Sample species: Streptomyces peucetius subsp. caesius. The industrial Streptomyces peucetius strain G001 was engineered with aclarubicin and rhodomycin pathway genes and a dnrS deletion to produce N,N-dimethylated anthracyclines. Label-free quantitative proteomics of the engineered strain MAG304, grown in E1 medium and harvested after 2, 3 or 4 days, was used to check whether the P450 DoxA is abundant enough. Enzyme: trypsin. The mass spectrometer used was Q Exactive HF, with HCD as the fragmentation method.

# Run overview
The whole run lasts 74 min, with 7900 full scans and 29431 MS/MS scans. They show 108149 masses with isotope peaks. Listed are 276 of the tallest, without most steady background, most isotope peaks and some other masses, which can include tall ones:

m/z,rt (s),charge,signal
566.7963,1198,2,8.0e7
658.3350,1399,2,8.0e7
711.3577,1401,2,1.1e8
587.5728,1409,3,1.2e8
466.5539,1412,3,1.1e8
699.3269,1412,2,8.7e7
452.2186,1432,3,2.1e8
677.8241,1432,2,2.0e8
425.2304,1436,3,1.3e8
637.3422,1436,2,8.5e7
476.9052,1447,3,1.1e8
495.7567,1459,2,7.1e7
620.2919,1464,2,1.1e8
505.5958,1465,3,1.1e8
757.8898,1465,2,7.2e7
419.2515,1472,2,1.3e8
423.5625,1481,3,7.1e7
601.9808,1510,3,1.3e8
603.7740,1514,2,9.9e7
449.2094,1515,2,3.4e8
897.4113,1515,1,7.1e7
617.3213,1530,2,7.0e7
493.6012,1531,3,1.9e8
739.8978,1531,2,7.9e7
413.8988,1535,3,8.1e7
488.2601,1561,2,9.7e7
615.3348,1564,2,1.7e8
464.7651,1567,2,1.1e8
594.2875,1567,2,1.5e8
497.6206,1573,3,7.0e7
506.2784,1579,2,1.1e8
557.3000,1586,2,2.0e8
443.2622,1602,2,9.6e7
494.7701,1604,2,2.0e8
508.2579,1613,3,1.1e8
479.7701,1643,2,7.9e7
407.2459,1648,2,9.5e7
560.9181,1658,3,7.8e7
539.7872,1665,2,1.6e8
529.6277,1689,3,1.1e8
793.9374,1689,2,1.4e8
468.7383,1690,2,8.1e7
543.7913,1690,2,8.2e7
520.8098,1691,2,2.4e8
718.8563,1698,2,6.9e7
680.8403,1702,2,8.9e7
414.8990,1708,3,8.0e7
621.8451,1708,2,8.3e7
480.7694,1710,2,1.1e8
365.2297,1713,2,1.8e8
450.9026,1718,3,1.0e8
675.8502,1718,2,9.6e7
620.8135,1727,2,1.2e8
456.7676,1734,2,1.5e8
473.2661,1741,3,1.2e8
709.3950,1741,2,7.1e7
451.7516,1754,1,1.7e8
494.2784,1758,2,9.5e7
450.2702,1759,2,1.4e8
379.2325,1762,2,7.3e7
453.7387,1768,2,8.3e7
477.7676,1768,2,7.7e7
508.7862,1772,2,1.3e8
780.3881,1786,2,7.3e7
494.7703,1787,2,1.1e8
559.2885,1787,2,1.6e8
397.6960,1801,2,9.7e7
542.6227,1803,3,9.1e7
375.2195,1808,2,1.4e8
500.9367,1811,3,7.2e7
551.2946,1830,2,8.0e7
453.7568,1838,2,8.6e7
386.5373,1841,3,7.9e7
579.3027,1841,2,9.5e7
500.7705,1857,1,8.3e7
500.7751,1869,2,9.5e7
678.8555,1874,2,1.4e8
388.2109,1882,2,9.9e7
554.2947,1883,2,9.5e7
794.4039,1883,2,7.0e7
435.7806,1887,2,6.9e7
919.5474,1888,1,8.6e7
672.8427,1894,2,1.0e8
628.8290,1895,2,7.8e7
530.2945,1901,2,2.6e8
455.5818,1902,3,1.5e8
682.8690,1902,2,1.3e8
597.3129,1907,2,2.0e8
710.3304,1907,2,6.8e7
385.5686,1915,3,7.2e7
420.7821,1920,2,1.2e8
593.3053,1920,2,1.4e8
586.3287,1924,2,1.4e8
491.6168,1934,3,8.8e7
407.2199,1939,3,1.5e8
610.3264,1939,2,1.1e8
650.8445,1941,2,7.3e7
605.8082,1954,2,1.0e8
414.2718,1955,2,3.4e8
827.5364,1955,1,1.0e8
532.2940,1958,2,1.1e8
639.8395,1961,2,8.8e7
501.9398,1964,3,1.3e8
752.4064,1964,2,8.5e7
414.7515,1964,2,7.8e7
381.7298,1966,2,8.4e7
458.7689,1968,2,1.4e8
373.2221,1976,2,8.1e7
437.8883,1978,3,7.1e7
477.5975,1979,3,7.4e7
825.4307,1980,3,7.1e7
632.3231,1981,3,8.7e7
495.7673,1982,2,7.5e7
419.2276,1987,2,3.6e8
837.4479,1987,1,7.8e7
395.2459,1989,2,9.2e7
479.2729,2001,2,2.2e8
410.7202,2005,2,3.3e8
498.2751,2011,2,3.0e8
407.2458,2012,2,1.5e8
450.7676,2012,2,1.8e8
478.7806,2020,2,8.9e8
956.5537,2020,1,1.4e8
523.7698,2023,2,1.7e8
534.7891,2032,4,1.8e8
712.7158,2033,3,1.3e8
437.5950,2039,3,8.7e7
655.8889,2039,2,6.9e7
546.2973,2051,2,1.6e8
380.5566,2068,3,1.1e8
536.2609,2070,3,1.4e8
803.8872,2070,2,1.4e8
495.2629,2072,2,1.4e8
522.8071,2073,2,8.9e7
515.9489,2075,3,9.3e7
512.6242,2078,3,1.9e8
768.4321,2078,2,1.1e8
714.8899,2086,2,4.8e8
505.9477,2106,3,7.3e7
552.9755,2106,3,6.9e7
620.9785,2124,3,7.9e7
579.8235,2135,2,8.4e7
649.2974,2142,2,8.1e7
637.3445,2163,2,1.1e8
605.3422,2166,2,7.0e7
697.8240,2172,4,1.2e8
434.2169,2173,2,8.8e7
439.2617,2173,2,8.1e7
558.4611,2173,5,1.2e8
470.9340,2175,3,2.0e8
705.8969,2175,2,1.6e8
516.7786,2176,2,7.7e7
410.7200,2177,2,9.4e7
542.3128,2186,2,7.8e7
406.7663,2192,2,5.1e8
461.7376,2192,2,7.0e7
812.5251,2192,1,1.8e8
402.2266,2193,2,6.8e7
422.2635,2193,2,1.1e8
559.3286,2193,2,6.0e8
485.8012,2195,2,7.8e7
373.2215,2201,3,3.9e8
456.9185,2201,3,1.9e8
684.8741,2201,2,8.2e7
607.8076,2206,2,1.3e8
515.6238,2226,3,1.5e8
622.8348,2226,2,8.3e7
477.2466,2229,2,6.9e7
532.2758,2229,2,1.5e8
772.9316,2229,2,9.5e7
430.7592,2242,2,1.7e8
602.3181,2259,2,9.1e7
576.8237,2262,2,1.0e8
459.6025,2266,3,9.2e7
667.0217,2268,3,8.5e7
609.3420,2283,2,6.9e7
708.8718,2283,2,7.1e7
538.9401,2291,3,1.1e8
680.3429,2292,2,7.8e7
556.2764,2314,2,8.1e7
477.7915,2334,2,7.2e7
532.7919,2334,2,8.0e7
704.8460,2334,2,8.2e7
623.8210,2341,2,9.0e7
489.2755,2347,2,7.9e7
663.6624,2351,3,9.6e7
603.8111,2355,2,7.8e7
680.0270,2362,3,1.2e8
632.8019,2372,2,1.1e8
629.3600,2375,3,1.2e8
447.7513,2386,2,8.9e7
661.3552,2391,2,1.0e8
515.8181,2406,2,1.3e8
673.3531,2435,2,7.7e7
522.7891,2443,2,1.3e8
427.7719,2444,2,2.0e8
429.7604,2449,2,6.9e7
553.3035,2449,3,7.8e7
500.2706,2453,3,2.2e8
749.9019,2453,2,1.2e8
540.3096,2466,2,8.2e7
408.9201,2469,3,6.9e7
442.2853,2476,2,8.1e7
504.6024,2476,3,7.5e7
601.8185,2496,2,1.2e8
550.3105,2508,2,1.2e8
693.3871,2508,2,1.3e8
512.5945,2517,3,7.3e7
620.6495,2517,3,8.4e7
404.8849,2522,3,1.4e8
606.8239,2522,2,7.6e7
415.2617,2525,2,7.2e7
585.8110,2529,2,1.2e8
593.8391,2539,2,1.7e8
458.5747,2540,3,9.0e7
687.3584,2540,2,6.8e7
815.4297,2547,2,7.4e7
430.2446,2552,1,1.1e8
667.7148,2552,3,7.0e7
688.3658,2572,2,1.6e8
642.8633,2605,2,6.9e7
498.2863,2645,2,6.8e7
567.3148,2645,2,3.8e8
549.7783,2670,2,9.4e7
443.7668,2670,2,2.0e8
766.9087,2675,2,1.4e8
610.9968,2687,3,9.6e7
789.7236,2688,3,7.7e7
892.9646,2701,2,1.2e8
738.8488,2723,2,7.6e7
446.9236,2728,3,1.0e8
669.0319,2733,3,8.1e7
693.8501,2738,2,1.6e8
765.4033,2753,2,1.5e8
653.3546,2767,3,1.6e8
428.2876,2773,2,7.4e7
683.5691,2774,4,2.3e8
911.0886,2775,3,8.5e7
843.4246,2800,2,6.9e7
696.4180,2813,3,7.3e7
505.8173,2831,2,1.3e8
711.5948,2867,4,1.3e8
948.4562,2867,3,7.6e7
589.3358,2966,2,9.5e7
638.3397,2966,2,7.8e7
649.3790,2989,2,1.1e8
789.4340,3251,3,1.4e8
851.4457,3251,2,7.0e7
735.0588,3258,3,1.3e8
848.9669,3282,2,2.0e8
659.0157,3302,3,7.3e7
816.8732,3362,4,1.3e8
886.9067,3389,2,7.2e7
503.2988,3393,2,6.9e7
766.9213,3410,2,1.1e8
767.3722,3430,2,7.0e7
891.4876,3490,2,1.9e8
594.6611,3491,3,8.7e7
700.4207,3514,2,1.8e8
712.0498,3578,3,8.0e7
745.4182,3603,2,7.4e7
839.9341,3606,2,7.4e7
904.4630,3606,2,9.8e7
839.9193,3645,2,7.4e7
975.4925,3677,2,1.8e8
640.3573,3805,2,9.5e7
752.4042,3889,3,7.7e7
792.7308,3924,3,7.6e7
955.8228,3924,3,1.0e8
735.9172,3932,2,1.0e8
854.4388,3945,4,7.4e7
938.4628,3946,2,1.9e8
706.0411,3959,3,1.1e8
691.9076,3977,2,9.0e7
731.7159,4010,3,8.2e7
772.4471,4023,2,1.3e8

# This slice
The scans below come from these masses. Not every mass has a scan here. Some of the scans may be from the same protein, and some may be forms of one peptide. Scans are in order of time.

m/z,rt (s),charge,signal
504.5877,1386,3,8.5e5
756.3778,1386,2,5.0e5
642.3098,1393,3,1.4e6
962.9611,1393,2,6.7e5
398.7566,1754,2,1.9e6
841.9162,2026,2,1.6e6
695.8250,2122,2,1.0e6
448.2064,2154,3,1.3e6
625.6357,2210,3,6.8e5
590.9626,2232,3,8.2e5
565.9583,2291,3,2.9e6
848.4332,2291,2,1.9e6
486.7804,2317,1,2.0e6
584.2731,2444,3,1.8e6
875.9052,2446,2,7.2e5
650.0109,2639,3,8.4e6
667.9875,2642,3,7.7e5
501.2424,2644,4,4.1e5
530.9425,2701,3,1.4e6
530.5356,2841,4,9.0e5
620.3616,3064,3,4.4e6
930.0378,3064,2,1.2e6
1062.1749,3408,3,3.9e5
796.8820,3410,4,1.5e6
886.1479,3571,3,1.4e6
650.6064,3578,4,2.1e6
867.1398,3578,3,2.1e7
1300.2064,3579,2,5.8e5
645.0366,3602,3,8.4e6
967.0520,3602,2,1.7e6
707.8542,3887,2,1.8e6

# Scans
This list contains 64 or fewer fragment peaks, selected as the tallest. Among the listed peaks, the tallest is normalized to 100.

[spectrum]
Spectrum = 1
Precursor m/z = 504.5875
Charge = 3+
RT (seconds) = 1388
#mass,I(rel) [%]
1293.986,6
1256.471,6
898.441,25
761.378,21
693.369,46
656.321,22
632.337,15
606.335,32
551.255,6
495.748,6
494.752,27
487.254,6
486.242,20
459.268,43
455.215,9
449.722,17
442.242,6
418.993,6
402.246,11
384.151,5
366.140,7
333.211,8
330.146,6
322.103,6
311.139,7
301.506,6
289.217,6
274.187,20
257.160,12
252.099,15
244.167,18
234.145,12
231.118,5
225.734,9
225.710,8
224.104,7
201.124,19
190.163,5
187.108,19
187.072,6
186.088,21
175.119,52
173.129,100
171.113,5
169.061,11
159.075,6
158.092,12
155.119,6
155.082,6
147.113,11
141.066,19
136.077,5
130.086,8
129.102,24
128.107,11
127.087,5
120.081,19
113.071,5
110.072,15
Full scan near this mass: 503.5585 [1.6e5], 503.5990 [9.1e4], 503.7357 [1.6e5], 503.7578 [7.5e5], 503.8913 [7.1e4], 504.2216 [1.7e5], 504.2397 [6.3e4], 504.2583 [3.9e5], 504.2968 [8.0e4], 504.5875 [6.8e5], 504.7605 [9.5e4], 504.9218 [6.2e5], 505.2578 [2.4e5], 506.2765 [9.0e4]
Peak labels:
175.12	y_1 +R
402.25	y_3 +IN
632.34	y_5 +TE
761.38	y_6 +E
898.44	y_7 +H
449.72	y_7++
656.32	y_12++
201.12	b_2 +TV
158.09	y_1-NH3
173.13	a_2
244.17	a_3
110.07	H immonium
Proposed peptide: TVAGEGVHETEINR, probability 90%

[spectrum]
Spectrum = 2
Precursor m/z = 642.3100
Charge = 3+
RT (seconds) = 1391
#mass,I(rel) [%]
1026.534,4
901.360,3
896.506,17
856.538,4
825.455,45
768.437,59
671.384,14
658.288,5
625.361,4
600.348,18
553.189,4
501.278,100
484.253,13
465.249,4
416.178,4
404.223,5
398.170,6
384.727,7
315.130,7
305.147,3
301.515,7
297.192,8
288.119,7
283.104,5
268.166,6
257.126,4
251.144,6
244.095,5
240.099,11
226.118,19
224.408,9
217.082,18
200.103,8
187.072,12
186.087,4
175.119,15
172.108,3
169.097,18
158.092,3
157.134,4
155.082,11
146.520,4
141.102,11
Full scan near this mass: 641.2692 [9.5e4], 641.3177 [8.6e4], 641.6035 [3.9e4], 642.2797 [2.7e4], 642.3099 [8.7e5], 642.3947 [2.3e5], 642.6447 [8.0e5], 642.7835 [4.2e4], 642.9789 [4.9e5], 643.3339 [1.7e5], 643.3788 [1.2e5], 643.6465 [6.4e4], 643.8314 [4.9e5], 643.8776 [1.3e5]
Peak labels:
175.12	y_1 +R
404.22	y_3 +QT
501.28	y_4 +P
251.14	y_4++
600.35	y_5 +V
671.38	y_6 +A
768.44	y_7 +P
384.73	y_7++
825.46	y_8 +G
896.51	y_9 +A
217.08	b_2 +TD
288.12	b_3 +A
416.18	b_4 +Q
658.29	b_7 +GNA
901.36	b_10 +GGE
158.09	y_1-NH3
484.25	y_4-NH3
398.17	b_4-H2O
141.10	internal PA-CO
155.08	internal GP
169.10	internal PA
172.11	internal AQ-CO
186.09	internal QG
187.07	internal DA
200.10	internal AQ
226.12	internal PQ
244.10	internal GGE
257.13	internal AQG
268.17	internal PAV
315.13	internal DAQ
Proposed peptide: TDAQGNAGGEQAGPAVPQTR, probability 99%

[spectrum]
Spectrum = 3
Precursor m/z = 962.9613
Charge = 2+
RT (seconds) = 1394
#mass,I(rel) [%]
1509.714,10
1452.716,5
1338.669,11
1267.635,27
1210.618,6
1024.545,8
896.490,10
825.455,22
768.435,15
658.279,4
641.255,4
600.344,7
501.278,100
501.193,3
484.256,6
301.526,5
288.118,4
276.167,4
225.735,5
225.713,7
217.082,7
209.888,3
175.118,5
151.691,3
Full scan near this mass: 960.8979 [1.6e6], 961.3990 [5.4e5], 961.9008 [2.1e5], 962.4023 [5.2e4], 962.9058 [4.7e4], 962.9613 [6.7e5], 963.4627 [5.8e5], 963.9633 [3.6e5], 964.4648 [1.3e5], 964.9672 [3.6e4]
The same neutral mass as scan 2, in a different charge state and at about the same time. Shared peaks include scan 2's b_3, b_7, y_1, y_4, y_5, y_7, y_8 and y_9.
Peak labels:
175.12	y_1 +R
276.17	y_2 +T
501.28	y_4 +PQ
600.34	y_5 +V
768.44	y_7 +PA
825.46	y_8 +G
896.49	y_9 +A
1024.55	y_10 +Q
1210.62	y_12 +GE
1267.64	y_13 +G
1338.67	y_14 +A
1452.72	y_15 +N
217.08	b_2 +TD
288.12	b_3 +A
658.28	b_7
484.26	y_4-NH3
641.26	b_7-NH3
Proposed peptide: TDAQGNAGGEQAGPAVPQTR, probability 99%

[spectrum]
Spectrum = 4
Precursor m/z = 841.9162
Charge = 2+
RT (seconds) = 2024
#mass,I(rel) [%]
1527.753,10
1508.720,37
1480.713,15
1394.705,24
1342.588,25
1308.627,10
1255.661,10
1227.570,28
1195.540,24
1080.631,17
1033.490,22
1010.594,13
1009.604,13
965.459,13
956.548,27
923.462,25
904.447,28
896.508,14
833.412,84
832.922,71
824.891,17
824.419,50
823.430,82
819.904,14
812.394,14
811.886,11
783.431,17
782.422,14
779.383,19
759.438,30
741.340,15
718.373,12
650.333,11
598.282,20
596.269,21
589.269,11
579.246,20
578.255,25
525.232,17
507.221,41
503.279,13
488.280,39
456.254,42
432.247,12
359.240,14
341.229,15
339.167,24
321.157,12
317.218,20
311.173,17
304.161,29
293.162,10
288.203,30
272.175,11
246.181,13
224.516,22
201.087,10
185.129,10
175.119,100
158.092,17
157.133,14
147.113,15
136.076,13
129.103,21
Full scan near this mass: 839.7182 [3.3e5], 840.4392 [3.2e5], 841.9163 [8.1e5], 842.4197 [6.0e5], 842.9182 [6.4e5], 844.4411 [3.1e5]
Peak labels: no ion series assigned
Proposed peptide: unknown

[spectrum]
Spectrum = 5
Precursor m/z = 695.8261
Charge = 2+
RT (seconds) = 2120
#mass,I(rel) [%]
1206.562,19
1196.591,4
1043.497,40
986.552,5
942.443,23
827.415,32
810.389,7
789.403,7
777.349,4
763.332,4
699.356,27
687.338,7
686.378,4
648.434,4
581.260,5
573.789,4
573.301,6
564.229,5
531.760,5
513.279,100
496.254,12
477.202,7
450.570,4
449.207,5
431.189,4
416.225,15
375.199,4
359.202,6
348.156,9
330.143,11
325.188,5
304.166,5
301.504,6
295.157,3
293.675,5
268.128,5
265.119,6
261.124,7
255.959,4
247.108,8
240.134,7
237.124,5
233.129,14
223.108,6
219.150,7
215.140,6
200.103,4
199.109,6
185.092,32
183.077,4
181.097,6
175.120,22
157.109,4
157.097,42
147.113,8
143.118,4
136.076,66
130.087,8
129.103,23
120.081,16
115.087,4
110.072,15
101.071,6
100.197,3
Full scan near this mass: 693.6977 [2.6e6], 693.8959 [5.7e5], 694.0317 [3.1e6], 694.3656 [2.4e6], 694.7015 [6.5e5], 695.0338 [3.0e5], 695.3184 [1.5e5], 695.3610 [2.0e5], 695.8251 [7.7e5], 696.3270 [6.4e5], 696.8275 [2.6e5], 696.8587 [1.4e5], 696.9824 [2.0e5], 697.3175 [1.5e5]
Peak labels:
175.12	y_1 +R
359.20	y_3 +PS
416.23	y_4 +G
513.28	y_5 +P
699.36	y_6 +W
827.42	y_7 +Q
942.44	y_8 +D
1043.50	y_9 +T
1206.56	y_10 +Y
185.09	b_2 +SP
348.16	b_3 +Y
449.21	b_4 +T
564.23	b_5 +D
157.11	y_1-H2O
496.25	y_5-NH3
810.39	y_7-NH3
330.14	b_3-H2O
431.19	b_4-H2O
157.10	a_2
233.13	internal PY-CO
237.12	internal YT-CO
247.11	internal YT-H2O
261.12	internal PY
265.12	internal YT
101.07	Q immonium
136.08	Y immonium
Proposed peptide: SPYTDQWPGPSR, probability 99%

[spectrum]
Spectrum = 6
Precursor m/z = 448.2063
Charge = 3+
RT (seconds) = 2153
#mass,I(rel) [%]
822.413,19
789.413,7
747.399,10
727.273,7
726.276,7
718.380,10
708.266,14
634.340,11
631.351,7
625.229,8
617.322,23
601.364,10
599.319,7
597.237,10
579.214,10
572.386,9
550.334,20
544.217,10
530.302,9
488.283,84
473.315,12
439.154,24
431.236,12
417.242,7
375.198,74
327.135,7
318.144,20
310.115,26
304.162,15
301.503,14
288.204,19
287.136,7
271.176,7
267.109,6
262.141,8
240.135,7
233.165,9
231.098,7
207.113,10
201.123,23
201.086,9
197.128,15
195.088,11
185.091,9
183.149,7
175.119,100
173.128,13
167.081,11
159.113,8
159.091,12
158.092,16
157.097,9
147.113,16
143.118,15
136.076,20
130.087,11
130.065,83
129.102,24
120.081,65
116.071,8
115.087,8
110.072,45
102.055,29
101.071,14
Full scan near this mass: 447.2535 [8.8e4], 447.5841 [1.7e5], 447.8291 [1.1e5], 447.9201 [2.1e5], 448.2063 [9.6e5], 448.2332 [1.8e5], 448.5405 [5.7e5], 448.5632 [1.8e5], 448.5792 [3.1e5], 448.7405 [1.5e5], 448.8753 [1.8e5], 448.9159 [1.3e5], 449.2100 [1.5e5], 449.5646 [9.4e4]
Peak labels: no ion series assigned
Proposed peptide: unknown

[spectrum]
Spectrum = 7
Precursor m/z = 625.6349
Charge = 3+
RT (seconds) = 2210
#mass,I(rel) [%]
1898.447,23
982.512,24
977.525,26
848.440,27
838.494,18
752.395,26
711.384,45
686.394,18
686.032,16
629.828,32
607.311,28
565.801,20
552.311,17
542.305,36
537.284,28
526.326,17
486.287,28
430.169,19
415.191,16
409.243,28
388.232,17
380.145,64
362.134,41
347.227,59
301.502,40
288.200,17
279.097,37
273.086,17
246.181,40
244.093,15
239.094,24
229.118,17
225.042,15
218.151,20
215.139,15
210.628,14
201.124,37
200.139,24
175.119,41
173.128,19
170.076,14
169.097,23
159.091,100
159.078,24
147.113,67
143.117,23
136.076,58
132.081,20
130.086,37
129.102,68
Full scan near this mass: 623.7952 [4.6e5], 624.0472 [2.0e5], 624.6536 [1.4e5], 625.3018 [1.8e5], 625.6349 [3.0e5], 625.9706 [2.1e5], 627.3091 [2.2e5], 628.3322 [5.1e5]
Peak labels:
175.12	y_1 +R
388.23	y_4 +GGV
711.38	y_7 +SHV
848.44	y_8 +H
537.28	y_11++ +PGA
565.80	y_12++ +G
629.83	y_14++ +GA
244.09	b_3 +GAD
430.17	b_4 +W
159.09	W immonium
Proposed peptide: GADWWGAGPGAHSHVGGVR at M+1, probability 99%
Source protein: Heme chaperone HemW (hemW, A0ABY6I515)

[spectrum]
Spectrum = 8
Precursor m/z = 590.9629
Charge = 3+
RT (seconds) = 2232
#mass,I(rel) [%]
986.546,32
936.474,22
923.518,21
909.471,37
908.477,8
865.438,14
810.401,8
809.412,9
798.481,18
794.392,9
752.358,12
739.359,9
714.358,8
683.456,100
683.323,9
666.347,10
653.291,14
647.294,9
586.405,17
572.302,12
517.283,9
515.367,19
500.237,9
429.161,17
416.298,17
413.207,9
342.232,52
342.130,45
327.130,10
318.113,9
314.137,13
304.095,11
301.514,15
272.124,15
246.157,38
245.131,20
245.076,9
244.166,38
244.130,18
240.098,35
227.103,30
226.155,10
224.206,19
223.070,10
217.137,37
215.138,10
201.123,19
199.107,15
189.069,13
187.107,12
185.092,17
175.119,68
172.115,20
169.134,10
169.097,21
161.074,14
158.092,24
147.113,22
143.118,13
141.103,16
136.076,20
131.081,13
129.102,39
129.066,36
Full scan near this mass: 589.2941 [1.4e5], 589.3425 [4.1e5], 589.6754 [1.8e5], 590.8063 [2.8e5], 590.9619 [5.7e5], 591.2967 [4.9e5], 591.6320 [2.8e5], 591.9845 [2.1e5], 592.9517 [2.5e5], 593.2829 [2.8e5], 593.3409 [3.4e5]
Peak labels:
175.12	y_1 +R
416.30	y_3 +LK
515.37	y_4 +V
586.41	y_5 +A
683.46	y_6 +P
342.23	y_6++
798.48	y_7 +D
986.55	y_9 +GM
158.09	y_1-NH3
240.10	b_2-H2O
327.13	b_3-H2O
272.12	internal DVG
304.10	internal GMD
314.14	internal SPE
342.13	internal PED
429.16	internal SPED
Proposed peptide: EQSPEDVGMDPAVLKR, probability 90%
Looks chimeric with: GMEIVYDEAR, charge 2, m/z 591.78; its peaks: b_2 189.07, y_2 246.16, b_3 318.11, y_5 653.29, y_6 752.36, y_7 865.44

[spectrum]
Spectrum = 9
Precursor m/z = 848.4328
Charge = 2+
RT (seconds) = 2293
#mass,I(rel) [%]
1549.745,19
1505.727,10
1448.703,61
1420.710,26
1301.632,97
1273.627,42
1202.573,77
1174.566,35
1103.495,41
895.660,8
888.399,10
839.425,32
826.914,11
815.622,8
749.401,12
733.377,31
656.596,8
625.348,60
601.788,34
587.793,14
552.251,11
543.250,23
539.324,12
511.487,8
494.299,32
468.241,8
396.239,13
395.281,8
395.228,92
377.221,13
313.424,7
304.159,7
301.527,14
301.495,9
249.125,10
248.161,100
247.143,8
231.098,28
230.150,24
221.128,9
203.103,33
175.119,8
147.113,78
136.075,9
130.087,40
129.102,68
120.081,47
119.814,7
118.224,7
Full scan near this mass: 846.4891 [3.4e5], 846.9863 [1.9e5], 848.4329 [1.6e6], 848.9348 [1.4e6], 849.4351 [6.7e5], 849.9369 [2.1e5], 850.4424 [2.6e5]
Peak labels:
147.11	y_1 +K
248.16	y_2 +T
395.23	y_3 +F
494.30	y_4 +V
539.32	y_9++
625.35	y_11++ +GD
733.38	y_13++ +TD
231.10	b_2 +TE
888.40	b_8
1103.50	b_10 +SQ
552.25	b_10++
1202.57	b_11 +V
601.79	b_11++
1301.63	b_12 +V
1448.70	b_13 +F
1549.75	b_14 +T
129.10	y_1-H2O
130.09	y_1-NH3
230.15	y_2-H2O
377.22	y_3-H2O
543.25	b_10-H2O++
203.10	a_2
1174.57	a_11
1420.71	a_13
839.43	p-H2O++
221.13	internal FT-CO
247.14	internal VF
249.13	internal FT
120.08	F immonium
Proposed peptide: TETDGDRISQVVFTK, probability 99%

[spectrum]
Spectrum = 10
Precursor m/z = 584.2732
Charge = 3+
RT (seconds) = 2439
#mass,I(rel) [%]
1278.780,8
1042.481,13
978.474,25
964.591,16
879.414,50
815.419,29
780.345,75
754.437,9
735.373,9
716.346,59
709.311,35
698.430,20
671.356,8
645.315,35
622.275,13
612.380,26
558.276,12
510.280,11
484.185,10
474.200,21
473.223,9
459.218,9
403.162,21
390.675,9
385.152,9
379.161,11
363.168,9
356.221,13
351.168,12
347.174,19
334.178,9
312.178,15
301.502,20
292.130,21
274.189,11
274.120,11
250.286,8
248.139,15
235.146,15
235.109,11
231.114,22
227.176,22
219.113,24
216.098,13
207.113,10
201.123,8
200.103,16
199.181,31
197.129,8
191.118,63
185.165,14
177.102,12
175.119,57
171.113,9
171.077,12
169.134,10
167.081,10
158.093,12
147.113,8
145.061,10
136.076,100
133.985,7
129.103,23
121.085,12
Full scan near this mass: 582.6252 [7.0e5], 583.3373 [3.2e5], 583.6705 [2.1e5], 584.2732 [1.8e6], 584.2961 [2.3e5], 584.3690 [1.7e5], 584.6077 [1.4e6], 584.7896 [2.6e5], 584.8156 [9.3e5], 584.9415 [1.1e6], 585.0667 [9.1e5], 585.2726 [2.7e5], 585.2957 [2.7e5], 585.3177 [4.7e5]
Peak labels:
175.12	y_1 +R
312.18	y_2 +H
459.22	y_3 +M(ox)
622.28	y_4 +Y
709.31	y_5 +S
780.35	y_6 +A
390.68	y_6++
879.41	y_7 +V
219.11	b_2 +FA
347.17	b_3 +Q
158.09	y_1-NH3
558.28	y_4-CH4SO
645.32	y_5-CH4SO
716.35	y_6-CH4SO
815.42	y_7-CH4SO
978.47	y_8-CH4SO
191.12	a_2
216.10	internal SGA
274.12	internal FSG-H2O
292.13	internal FSG
334.18	internal AYV
363.17	internal QFS
379.16	internal SGAY
136.08	Y immonium
Proposed peptide: FAQFSGAYVASYM(ox)HR, probability 99%

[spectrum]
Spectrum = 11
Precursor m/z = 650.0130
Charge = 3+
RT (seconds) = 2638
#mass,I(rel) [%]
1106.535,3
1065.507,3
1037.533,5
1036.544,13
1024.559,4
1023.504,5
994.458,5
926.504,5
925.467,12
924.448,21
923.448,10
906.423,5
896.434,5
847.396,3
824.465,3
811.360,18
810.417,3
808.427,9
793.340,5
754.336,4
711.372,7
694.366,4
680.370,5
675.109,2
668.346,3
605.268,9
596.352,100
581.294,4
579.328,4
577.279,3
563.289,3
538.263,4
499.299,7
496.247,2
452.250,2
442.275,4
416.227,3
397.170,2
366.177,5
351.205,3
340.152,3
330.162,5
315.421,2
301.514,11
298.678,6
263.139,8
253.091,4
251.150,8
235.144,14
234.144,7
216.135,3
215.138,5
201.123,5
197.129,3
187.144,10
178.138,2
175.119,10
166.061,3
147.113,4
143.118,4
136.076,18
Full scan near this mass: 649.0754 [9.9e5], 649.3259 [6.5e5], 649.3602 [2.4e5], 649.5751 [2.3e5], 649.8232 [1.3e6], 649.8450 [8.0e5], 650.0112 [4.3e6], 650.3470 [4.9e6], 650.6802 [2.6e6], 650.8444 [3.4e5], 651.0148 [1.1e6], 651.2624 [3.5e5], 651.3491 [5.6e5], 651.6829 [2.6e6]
Peak labels:
175.12	y_1 +R
442.28	y_4 +PVA
499.30	y_5 +G
596.35	y_6 +P
298.68	y_6++
711.37	y_7 +D
824.47	y_8 +L
251.15	b_2 +IH
366.18	b_3 +D
538.26	b_5 +TA
754.34	b_7 +TD
811.36	b_8 +G
924.45	b_9 +L
1023.50	b_10 +V
579.33	y_6-NH3
793.34	b_8-H2O
906.42	b_9-H2O
1106.54	b_11-H2O
187.14	internal TL-CO
197.13	internal PV
201.12	internal VT
215.14	internal TL
253.09	internal HD
351.21	internal PGPV
Proposed peptide: IHDTATDGLVTLDPGPVAR, probability 99%
Source protein: L-cysteine:1D-myo-inositol 2-amino-2-deoxy-alpha-D-glucopyranoside ligase (mshC, A0ABY6I669)

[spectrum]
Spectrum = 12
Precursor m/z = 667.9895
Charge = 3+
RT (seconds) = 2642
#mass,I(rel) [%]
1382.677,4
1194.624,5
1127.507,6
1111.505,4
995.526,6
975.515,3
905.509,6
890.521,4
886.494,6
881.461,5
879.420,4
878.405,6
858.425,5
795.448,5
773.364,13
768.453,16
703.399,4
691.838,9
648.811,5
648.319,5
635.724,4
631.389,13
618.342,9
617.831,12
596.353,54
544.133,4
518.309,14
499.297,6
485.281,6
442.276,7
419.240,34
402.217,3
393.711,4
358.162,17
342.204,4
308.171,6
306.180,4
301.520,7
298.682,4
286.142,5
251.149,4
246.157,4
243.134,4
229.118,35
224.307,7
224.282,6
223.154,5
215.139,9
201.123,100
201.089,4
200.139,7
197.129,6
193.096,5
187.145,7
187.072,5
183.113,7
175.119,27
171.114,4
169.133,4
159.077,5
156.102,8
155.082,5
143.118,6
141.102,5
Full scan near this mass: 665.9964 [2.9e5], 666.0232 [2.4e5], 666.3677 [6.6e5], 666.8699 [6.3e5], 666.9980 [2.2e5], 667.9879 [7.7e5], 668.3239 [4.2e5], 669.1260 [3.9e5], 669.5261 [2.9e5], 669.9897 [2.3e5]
Peak labels:
175.12	y_1 +R
419.24	y_3 +PF
518.31	y_4 +V
631.39	y_5 +L
768.45	y_6 +H
905.51	y_7 +H
648.32	y_10++ +TC(cam)E
1382.68	y_11 +S
691.84	y_11++
773.36	y_12++ +Y
229.12	b_2 +DI
358.16	b_3 +E
402.22	y_3-NH3
201.12	a_2
169.13	internal VP-CO
197.13	internal VP
215.14	internal IE-CO
223.15	internal HL-CO
243.13	internal IE
251.15	internal HL
342.20	internal IEV
Proposed peptide: DIEVYSTC(cam)EHHLVPFR, probability 99%

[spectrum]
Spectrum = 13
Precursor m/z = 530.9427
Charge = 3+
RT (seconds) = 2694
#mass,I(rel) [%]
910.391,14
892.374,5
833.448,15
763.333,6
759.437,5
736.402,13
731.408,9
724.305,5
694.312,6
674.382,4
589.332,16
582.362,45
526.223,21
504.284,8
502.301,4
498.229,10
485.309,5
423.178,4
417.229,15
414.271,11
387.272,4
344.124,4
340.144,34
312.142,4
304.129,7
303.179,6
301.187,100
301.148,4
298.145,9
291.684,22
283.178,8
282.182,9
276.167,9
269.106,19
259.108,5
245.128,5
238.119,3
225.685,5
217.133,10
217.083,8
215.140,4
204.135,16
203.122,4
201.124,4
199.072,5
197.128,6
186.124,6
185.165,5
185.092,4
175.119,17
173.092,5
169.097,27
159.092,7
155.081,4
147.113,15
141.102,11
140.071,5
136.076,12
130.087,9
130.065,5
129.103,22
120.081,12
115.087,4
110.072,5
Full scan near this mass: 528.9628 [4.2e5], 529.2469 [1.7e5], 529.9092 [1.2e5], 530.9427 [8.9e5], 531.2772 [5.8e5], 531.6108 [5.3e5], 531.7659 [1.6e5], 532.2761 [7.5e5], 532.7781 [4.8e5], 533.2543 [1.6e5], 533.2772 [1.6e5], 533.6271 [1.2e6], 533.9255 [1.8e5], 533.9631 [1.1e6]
Peak labels:
147.11	y_1 +K
204.14	y_2 +G
301.19	y_3 +P
414.27	y_4 +L
485.31	y_5 +A
582.36	y_6 +P
291.68	y_6++
269.11	b_2 +MH
340.14	b_3 +A
526.22	b_4 +W
312.14	b_5++ +P
694.31	b_6 +A
910.39	b_8 +SE
129.10	y_1-H2O
130.09	y_1-NH3
186.12	y_2-H2O
283.18	y_3-H2O
763.33	b_7-H2O
892.37	b_8-H2O
498.23	a_4
141.10	internal PA-CO
155.08	internal PG
169.10	internal PA
197.13	internal VP
199.07	internal SE-H2O
217.08	internal SE
282.18	internal PAL
110.07	H immonium
159.09	W immonium
Proposed peptide: MHAWPASEVPALPGK, probability 99%
Source protein: L-cysteine:1D-myo-inositol 2-amino-2-deoxy-alpha-D-glucopyranoside ligase (mshC, A0ABY6I669)

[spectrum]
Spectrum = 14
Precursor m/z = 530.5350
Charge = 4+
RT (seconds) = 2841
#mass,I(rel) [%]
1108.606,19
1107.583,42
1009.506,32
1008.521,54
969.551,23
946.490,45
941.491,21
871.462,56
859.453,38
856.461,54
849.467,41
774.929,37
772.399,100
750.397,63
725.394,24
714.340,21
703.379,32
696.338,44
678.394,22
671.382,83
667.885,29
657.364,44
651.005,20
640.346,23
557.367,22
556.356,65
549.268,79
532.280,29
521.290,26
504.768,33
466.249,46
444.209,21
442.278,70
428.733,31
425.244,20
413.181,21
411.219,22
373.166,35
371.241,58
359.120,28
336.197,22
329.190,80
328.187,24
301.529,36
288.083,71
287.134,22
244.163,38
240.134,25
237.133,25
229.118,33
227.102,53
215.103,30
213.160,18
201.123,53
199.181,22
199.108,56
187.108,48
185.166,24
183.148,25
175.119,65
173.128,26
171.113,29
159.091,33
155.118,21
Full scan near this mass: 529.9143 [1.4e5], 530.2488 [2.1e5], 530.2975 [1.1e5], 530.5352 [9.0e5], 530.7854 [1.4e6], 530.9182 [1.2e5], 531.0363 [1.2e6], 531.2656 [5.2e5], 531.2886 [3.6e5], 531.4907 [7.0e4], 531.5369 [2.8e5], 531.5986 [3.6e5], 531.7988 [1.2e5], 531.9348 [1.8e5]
Peak labels:
175.12	y_1 +R
442.28	y_4 +PIG
657.36	y_6 +QS
329.19	y_6++
772.40	y_7 +D
871.46	y_8 +V
1008.52	y_9 +H
504.77	y_9++
1107.58	y_10 +V
667.89	y_12++ +KV
725.39	y_13++ +D
774.93	y_14++ +V
946.49	y_17++ +DDL
171.11	b_2 +VA
425.24	y_4-NH3
640.35	y_6-NH3
288.08	internal GDD
328.19	internal DLV
359.12	internal AGDD
Proposed peptide: VAGDDLVDKVVHVDQSPIGR, probability 99%

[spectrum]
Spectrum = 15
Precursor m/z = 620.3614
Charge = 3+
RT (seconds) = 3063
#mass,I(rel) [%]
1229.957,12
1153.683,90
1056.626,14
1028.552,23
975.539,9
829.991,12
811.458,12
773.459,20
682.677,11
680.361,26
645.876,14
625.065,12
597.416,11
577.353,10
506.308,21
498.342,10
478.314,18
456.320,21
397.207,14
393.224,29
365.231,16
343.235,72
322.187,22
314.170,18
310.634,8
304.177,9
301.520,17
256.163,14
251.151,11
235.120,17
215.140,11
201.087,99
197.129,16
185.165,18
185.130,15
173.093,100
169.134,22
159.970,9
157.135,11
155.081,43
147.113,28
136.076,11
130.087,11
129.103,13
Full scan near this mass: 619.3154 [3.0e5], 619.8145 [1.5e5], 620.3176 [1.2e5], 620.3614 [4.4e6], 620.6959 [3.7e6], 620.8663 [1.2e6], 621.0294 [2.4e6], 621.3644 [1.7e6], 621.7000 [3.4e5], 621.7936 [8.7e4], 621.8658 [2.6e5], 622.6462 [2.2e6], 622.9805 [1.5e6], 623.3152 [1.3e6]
Peak labels:
147.11	y_1 +K
343.24	y_3 +PV
456.32	y_4 +L
1056.63	y_10
1153.68	y_11 +P
577.35	y_11++
645.88	y_12++ +H
773.46	y_15++ +AAL
829.99	y_16++ +L
201.09	b_2 +AE
314.17	b_3 +L
129.10	y_1-H2O
130.09	y_1-NH3
393.22	b_8-H2O++
173.09	a_2
155.08	internal PG
157.14	internal LA-CO
169.13	internal PV-CO
185.13	internal LA
197.13	internal PV
235.12	internal HP
251.15	internal LH
322.19	internal ALH
397.21	internal PGIE
Proposed peptide: AELAALHPGIETTVLPVK, probability 90%

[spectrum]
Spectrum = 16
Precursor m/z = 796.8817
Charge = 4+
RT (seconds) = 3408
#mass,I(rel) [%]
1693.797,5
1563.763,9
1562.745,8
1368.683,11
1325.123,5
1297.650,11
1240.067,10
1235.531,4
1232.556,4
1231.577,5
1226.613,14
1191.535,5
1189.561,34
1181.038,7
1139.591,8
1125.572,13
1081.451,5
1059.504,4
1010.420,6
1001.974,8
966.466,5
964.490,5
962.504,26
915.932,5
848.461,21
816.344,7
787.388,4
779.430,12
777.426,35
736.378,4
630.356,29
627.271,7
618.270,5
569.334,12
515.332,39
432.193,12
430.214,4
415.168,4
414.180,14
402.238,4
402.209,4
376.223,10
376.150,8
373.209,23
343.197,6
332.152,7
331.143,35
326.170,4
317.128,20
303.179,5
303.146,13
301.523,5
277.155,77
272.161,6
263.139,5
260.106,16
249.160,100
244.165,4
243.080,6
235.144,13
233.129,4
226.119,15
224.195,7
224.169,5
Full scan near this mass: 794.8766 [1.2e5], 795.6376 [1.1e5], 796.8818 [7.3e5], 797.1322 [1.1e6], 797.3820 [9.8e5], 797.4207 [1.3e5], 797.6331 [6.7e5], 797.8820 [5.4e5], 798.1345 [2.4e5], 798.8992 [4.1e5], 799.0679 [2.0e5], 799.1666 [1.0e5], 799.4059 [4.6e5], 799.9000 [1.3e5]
Peak labels:
303.18	y_2 +QR
402.24	y_3 +V
515.33	y_4 +L
630.36	y_5 +D
777.43	y_6 +F
848.46	y_7 +A
962.50	y_8 +N
1125.57	y_9 +Y
1226.61	y_10 +T
1297.65	y_11 +A
1368.68	y_12 +A
1562.75	y_14 +GH
1693.80	y_15 +M
915.93	y_16++ +H
966.47	y_17++ +T
1001.97	y_18++ +A
1059.50	y_19++ +D
1189.56	y_21++ +PY
1240.07	y_22++ +T
1325.12	y_24++ +GI
277.16	b_2 +IY
376.22	b_3 +V
1181.04	y_21-NH3++
1231.58	y_22-NH3++
249.16	a_2
235.14	internal YV-CO
260.11	internal VC(cam)
263.14	internal YV
272.16	internal GIT
317.13	internal VC(cam)G
331.14	internal C(cam)GI
376.15	internal PYD
430.21	internal VC(cam)GI
432.19	internal C(cam)GIT
Proposed peptide: IYVC(cam)GITPYDATHMGHAATYNAFDLVQR, probability 99%
Source protein: L-cysteine:1D-myo-inositol 2-amino-2-deoxy-alpha-D-glucopyranoside ligase (mshC, A0ABY6I669)

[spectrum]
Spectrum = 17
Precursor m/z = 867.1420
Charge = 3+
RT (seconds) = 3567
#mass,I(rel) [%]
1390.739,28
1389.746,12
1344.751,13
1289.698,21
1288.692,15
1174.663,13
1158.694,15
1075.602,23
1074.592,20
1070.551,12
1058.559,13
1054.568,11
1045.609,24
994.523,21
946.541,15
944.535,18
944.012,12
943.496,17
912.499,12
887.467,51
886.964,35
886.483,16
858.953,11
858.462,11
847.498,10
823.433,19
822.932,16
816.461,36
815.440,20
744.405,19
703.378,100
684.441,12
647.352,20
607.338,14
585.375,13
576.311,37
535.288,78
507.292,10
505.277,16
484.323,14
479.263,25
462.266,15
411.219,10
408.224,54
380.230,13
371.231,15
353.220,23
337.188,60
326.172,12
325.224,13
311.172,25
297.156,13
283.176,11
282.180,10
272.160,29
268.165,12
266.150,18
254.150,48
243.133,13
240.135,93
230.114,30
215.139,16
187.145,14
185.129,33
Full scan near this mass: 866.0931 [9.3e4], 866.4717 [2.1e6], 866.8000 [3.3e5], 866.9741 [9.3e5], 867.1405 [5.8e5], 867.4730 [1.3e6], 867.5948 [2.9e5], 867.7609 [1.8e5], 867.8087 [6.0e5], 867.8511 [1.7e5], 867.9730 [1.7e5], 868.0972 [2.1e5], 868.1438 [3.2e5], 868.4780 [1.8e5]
Peak labels:
535.29	y_5
703.38	y_7 +PA
816.46	y_8 +L
1045.61	y_10 +TK
1158.69	y_11 +I
1344.75	y_13 +GE
822.93	y_17++
858.46	y_18++ +A
886.96	y_19++ +G
943.50	y_20++ +L
1058.56	y_22++ +ET
185.13	b_2 +LA
272.16	b_3 +S
371.23	b_4 +V
254.15	b_3-H2O
353.22	b_4-H2O
266.15	internal PAP
282.18	internal LPA
823.43	y_17++ M+1
887.47	y_19++ M+1
Proposed peptide: LASVLETLGAGGGEGEITKLPAPSGFK, probability 99%

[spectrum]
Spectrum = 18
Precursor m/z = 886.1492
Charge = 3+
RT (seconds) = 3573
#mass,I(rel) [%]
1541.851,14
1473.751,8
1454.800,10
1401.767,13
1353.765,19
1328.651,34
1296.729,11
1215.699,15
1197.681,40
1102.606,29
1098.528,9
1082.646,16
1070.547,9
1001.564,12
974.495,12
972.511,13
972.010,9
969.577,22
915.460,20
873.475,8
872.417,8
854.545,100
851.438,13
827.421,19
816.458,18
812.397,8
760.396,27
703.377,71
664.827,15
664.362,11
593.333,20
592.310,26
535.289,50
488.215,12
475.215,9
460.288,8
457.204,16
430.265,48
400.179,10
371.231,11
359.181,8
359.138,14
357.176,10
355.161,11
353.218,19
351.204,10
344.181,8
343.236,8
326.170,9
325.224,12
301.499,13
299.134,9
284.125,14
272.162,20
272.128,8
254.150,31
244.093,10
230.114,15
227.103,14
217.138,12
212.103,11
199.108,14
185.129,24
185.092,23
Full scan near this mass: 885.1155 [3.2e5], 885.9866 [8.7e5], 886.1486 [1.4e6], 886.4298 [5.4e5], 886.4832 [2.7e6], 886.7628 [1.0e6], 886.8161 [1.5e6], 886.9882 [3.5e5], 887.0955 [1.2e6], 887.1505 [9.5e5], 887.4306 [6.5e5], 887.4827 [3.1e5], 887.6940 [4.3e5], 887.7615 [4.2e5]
Relative to scan 17, the neutral mass is about 57.02 Da heavier. Recurring here: that scan's b_2, b_3, b_4, y_5, y_7 and y_8. Moved by the same mass, divided by the ion's charge: scan 17's y_10 to 1102.61, y_11 to 1215.70, y_13 to 1401.77, y_17++ to 851.44, y_19++ to 915.46.
Peak labels:
351.20	y_3 +GFK
535.29	y_5 +PS
703.38	y_7 +PA
816.46	y_8 +L
1001.56	y_9 +K(cam)
1102.61	y_10 +T
1215.70	y_11 +I
1401.77	y_13 +GE
851.44	y_17++
915.46	y_19++ +GA
972.01	y_20++ +L
185.13	b_2 +LA
272.16	b_3 +S
371.23	b_4 +V
1197.68	y_11-H2O
664.36	y_12-NH3++
254.15	b_3-H2O
353.22	b_4-H2O
244.09	internal GGE
326.17	internal LET-H2O
344.18	internal LET
972.51	y_20++ M+1
Proposed peptide: LASVLETLGAGGGEGEITK(cam)LPAPSGFK, probability 75% or anything else, probability 25%

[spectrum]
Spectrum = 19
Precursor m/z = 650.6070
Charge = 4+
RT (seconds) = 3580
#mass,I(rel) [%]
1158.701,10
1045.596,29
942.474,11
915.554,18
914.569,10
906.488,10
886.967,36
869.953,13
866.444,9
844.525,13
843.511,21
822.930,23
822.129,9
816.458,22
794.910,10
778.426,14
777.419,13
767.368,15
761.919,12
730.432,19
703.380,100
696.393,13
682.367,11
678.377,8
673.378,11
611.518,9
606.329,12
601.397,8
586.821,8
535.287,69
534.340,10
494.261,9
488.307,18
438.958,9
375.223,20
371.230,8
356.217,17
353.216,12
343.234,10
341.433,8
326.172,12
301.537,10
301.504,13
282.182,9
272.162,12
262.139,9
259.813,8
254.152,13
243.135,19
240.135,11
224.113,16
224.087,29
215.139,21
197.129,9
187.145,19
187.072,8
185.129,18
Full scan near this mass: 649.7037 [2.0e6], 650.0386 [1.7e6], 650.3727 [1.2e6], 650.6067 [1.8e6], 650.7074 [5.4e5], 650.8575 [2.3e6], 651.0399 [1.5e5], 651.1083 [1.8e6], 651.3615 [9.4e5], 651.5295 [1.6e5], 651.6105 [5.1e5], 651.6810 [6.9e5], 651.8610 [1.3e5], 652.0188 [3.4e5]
The same neutral mass as scan 17, at another charge and at about the same time. The peaks in common include scan 17's b_4, y_5, y_7, y_8, y_10, y_11, y_17++ and y_19++.
Peak labels:
535.29	y_5
606.33	y_6 +A
703.38	y_7 +P
816.46	y_8 +L
1045.60	y_10 +TK
1158.70	y_11 +I
822.93	y_17++
886.97	y_19++ +GA
185.13	b_2 +LA
272.16	b_3 +S
371.23	b_4 +V
254.15	b_3-H2O
353.22	b_4-H2O
696.39	b_7-H2O
343.23	a_4
187.07	internal GE
187.15	internal TL-CO
197.13	internal TL-H2O
215.14	internal TL
243.14	internal LE
282.18	internal LPA
Proposed peptide: LASVLETLGAGGGEGEITKLPAPSGFK, probability 90%
Looks chimeric with: VLHALDQQQAIELLLDK, charge 3, m/z 649.70; its peaks: y_2 262.14, y_3 375.22, y_4 488.31, b_5 534.34, y_5 601.40, y_6 730.43

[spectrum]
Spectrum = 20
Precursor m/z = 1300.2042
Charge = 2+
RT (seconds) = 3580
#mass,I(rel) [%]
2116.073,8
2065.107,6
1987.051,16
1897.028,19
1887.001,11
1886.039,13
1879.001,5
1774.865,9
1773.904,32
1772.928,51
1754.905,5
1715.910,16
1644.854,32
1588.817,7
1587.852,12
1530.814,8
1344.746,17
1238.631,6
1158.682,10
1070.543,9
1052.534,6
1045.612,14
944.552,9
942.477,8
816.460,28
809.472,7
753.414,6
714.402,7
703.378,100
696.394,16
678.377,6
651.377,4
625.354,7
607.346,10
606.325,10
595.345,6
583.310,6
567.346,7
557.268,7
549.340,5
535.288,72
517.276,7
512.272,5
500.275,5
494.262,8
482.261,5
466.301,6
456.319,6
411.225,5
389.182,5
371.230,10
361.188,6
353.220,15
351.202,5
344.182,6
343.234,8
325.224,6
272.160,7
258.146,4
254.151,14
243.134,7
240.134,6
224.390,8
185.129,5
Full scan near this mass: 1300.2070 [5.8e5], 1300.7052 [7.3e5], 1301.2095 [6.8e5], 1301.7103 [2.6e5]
The same neutral mass as scan 19, at another charge and at about the same time. Shared peaks include scan 19's b_3, b_4, y_5, y_6, y_7, y_8, y_10 and y_11.
Peak labels:
351.20	y_3 +GFK
535.29	y_5 +PS
606.33	y_6 +A
703.38	y_7 +P
816.46	y_8 +L
944.55	y_9 +K
1045.61	y_10 +T
1158.68	y_11 +I
1344.75	y_13 +GE
1530.81	y_15 +GE
1587.85	y_16 +G
1644.85	y_17 +G
1715.91	y_18 +A
1772.93	y_19 +G
1987.05	y_21 +TL
2116.07	y_22 +E
185.13	b_2 +LA
272.16	b_3 +S
371.23	b_4 +V
714.40	b_7 +LET
1897.03	b_20
2065.11	b_22 +PA
517.28	y_5-H2O
1754.91	y_19-H2O
254.15	b_3-H2O
353.22	b_4-H2O
466.30	b_5-H2O
595.35	b_6-H2O
696.39	b_7-H2O
809.47	b_8-H2O
1879.00	b_20-H2O
343.23	a_4
240.13	internal ASV-H2O
243.13	internal LE
258.15	internal ASV
344.18	internal LET
389.18	internal PSGF
456.32	internal ITKL
557.27	internal PAPSGF
Proposed peptide: LASVLETLGAGGGEGEITKLPAPSGFK, probability 99%

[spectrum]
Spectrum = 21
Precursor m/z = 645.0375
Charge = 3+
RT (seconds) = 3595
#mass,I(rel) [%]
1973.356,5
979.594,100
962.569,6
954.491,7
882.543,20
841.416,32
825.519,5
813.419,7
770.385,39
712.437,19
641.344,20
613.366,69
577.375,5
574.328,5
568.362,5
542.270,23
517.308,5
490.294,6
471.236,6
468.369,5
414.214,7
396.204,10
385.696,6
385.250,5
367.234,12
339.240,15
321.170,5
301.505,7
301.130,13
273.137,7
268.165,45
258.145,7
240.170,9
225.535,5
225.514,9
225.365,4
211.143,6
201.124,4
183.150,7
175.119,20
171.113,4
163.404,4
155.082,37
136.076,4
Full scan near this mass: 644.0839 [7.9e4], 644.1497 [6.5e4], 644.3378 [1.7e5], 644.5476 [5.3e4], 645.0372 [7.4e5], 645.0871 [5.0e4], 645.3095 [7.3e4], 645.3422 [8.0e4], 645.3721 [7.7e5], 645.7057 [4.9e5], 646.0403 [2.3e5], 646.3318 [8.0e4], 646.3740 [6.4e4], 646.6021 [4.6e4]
Peak labels:
175.12	y_1 +R
613.37	y_5
712.44	y_6 +V
825.52	y_7 +I
882.54	y_8 +G
979.59	y_9 +P
490.29	y_9++
301.13	b_2 +HY
414.21	b_3 +I
471.24	b_4 +G
542.27	b_5 +A
641.34	b_6 +V
321.17	b_6++
770.39	b_7 +E
385.70	b_7++
841.42	b_8 +A
962.57	y_9-NH3
396.20	b_3-H2O
273.14	a_2
155.08	internal PG
171.11	internal IG
183.15	internal IP-CO
211.14	internal IP
268.17	internal IPG
367.23	internal PGIV
577.38	internal PGIVPL
136.08	Y immonium
Proposed peptide: HYIGAVEAIPGIVPLVER, probability 99%
Source protein: L-cysteine:1D-myo-inositol 2-amino-2-deoxy-alpha-D-glucopyranoside ligase (mshC, A0ABY6I669)

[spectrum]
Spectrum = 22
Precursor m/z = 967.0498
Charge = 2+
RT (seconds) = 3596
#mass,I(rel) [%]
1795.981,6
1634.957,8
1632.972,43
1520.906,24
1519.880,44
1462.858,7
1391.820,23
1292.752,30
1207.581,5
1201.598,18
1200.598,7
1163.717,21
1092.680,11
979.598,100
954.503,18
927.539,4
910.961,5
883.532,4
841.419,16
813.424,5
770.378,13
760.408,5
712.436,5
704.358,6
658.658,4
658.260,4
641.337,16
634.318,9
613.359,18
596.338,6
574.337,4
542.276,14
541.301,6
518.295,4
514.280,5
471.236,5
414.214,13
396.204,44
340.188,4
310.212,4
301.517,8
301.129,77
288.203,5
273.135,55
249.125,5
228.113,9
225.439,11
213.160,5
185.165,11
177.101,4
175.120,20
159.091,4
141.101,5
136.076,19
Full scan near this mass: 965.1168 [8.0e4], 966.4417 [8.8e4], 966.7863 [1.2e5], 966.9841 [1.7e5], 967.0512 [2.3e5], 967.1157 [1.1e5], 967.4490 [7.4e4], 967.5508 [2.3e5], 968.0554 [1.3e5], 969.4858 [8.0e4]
Same neutral mass as scan 21, at another charge and at about the same time. Recurring here: scan 21's b_5, b_6, b_7, b_8, y_1, y_5, y_6 and y_9.
Peak labels:
175.12	y_1 +R
613.36	y_5
712.44	y_6 +V
979.60	y_9 +PGI
1092.68	y_10 +I
1163.72	y_11 +A
1292.75	y_12 +E
1391.82	y_13 +V
1462.86	y_14 +A
1519.88	y_15 +G
1632.97	y_16 +I
301.13	b_2 +HY
414.21	b_3 +I
471.24	b_4 +G
542.28	b_5 +A
641.34	b_6 +V
770.38	b_7 +E
841.42	b_8 +A
954.50	b_9 +I
596.34	y_5-NH3
396.20	b_3-H2O
273.14	a_2
514.28	a_5
813.42	a_8
185.17	internal IV-CO
213.16	internal IV
310.21	internal IVP
136.08	Y immonium
Proposed peptide: HYIGAVEAIPGIVPLVER, probability 99%
Source protein: L-cysteine:1D-myo-inositol 2-amino-2-deoxy-alpha-D-glucopyranoside ligase (mshC, A0ABY6I669)

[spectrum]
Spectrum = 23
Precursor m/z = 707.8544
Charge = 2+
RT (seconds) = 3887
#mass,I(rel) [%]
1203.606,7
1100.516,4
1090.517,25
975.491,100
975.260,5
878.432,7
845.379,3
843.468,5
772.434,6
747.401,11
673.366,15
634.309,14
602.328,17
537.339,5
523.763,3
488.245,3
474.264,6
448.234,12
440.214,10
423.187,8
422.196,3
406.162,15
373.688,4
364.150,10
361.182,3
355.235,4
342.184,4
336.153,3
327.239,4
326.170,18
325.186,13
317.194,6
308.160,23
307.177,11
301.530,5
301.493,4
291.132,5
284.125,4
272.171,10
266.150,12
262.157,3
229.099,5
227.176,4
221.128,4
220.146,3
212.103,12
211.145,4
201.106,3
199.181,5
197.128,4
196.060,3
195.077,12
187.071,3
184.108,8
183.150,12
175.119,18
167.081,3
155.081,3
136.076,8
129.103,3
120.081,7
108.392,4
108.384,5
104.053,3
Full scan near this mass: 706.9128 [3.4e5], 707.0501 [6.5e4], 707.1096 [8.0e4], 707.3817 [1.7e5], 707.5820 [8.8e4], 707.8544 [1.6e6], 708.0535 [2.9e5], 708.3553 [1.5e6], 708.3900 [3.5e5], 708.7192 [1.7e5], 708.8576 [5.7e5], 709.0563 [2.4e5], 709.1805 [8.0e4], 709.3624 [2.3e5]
Peak labels:
175.12	y_1 +R
317.19	y_3 +AA
448.23	y_4 +M
634.31	y_5 +W
747.40	y_6 +L
878.43	y_7 +M
975.49	y_8 +P
488.25	y_8++
1090.52	y_9 +D
1203.61	y_10 +L
212.10	b_2 +NP
325.19	b_3 +L
440.21	b_4 +D
195.08	b_2-NH3
307.18	b_3-H2O
308.16	b_3-NH3
423.19	b_4-NH3
184.11	a_2
183.15	internal PL-CO
201.11	internal PM-CO
211.15	internal PL
229.10	internal PM
326.17	internal PLD
342.18	internal PML
104.05	M immonium
Proposed peptide: NPLDPMLWMAAR, probability 99%
Source protein: L-cysteine:1D-myo-inositol 2-amino-2-deoxy-alpha-D-glucopyranoside ligase (mshC, A0ABY6I669)

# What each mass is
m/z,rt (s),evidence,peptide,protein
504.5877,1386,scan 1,TVAGEGVHETEINR,-
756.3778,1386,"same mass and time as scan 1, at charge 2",TVAGEGVHETEINR,-
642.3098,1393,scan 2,TDAQGNAGGEQAGPAVPQTR,-
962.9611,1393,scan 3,TDAQGNAGGEQAGPAVPQTR,-
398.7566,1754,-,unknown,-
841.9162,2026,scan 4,unknown,-
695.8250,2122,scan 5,SPYTDQWPGPSR,-
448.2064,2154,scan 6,unknown,-
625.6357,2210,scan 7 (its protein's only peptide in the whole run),GADWWGAGPGAHSHVGGVR at M+1,hemW (rests on one peptide)
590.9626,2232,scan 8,EQSPEDVGMDPAVLKR,-
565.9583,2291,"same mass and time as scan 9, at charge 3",TETDGDRISQVVFTK,-
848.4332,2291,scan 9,TETDGDRISQVVFTK,-
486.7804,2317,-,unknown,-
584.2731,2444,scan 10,FAQFSGAYVASYM(ox)HR,-
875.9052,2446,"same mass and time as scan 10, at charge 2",FAQFSGAYVASYM(ox)HR,-
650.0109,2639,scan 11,IHDTATDGLVTLDPGPVAR,mshC
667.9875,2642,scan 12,DIEVYSTC(cam)EHHLVPFR,-
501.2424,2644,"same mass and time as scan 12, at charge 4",DIEVYSTC(cam)EHHLVPFR,-
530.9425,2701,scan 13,MHAWPASEVPALPGK,mshC
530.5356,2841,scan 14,VAGDDLVDKVVHVDQSPIGR,-
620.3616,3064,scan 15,AELAALHPGIETTVLPVK,-
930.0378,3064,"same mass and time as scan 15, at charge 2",AELAALHPGIETTVLPVK,-
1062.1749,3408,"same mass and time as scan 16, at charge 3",IYVC(cam)GITPYDATHMGHAATYNAFDLVQR,mshC
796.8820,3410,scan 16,IYVC(cam)GITPYDATHMGHAATYNAFDLVQR,mshC
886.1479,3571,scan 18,LASVLETLGAGGGEGEITK(cam)LPAPSGFK (uncertain),-
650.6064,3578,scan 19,LASVLETLGAGGGEGEITKLPAPSGFK,-
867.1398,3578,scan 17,LASVLETLGAGGGEGEITKLPAPSGFK,-
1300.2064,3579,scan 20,LASVLETLGAGGGEGEITKLPAPSGFK,-
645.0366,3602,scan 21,HYIGAVEAIPGIVPLVER,mshC
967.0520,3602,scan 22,HYIGAVEAIPGIVPLVER,mshC
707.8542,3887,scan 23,NPLDPMLWMAAR,mshC

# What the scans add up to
- Scans 11, 13, 16, 21, 22 and 23: 5 peptides of L-cysteine:1D-myo-inositol 2-amino-2-deoxy-alpha-D-glucopyranoside ligase (mshC, A0ABY6I669). These scans cover residues 1-15, 21-67, 125-142 and 195-206 of its 409 residues.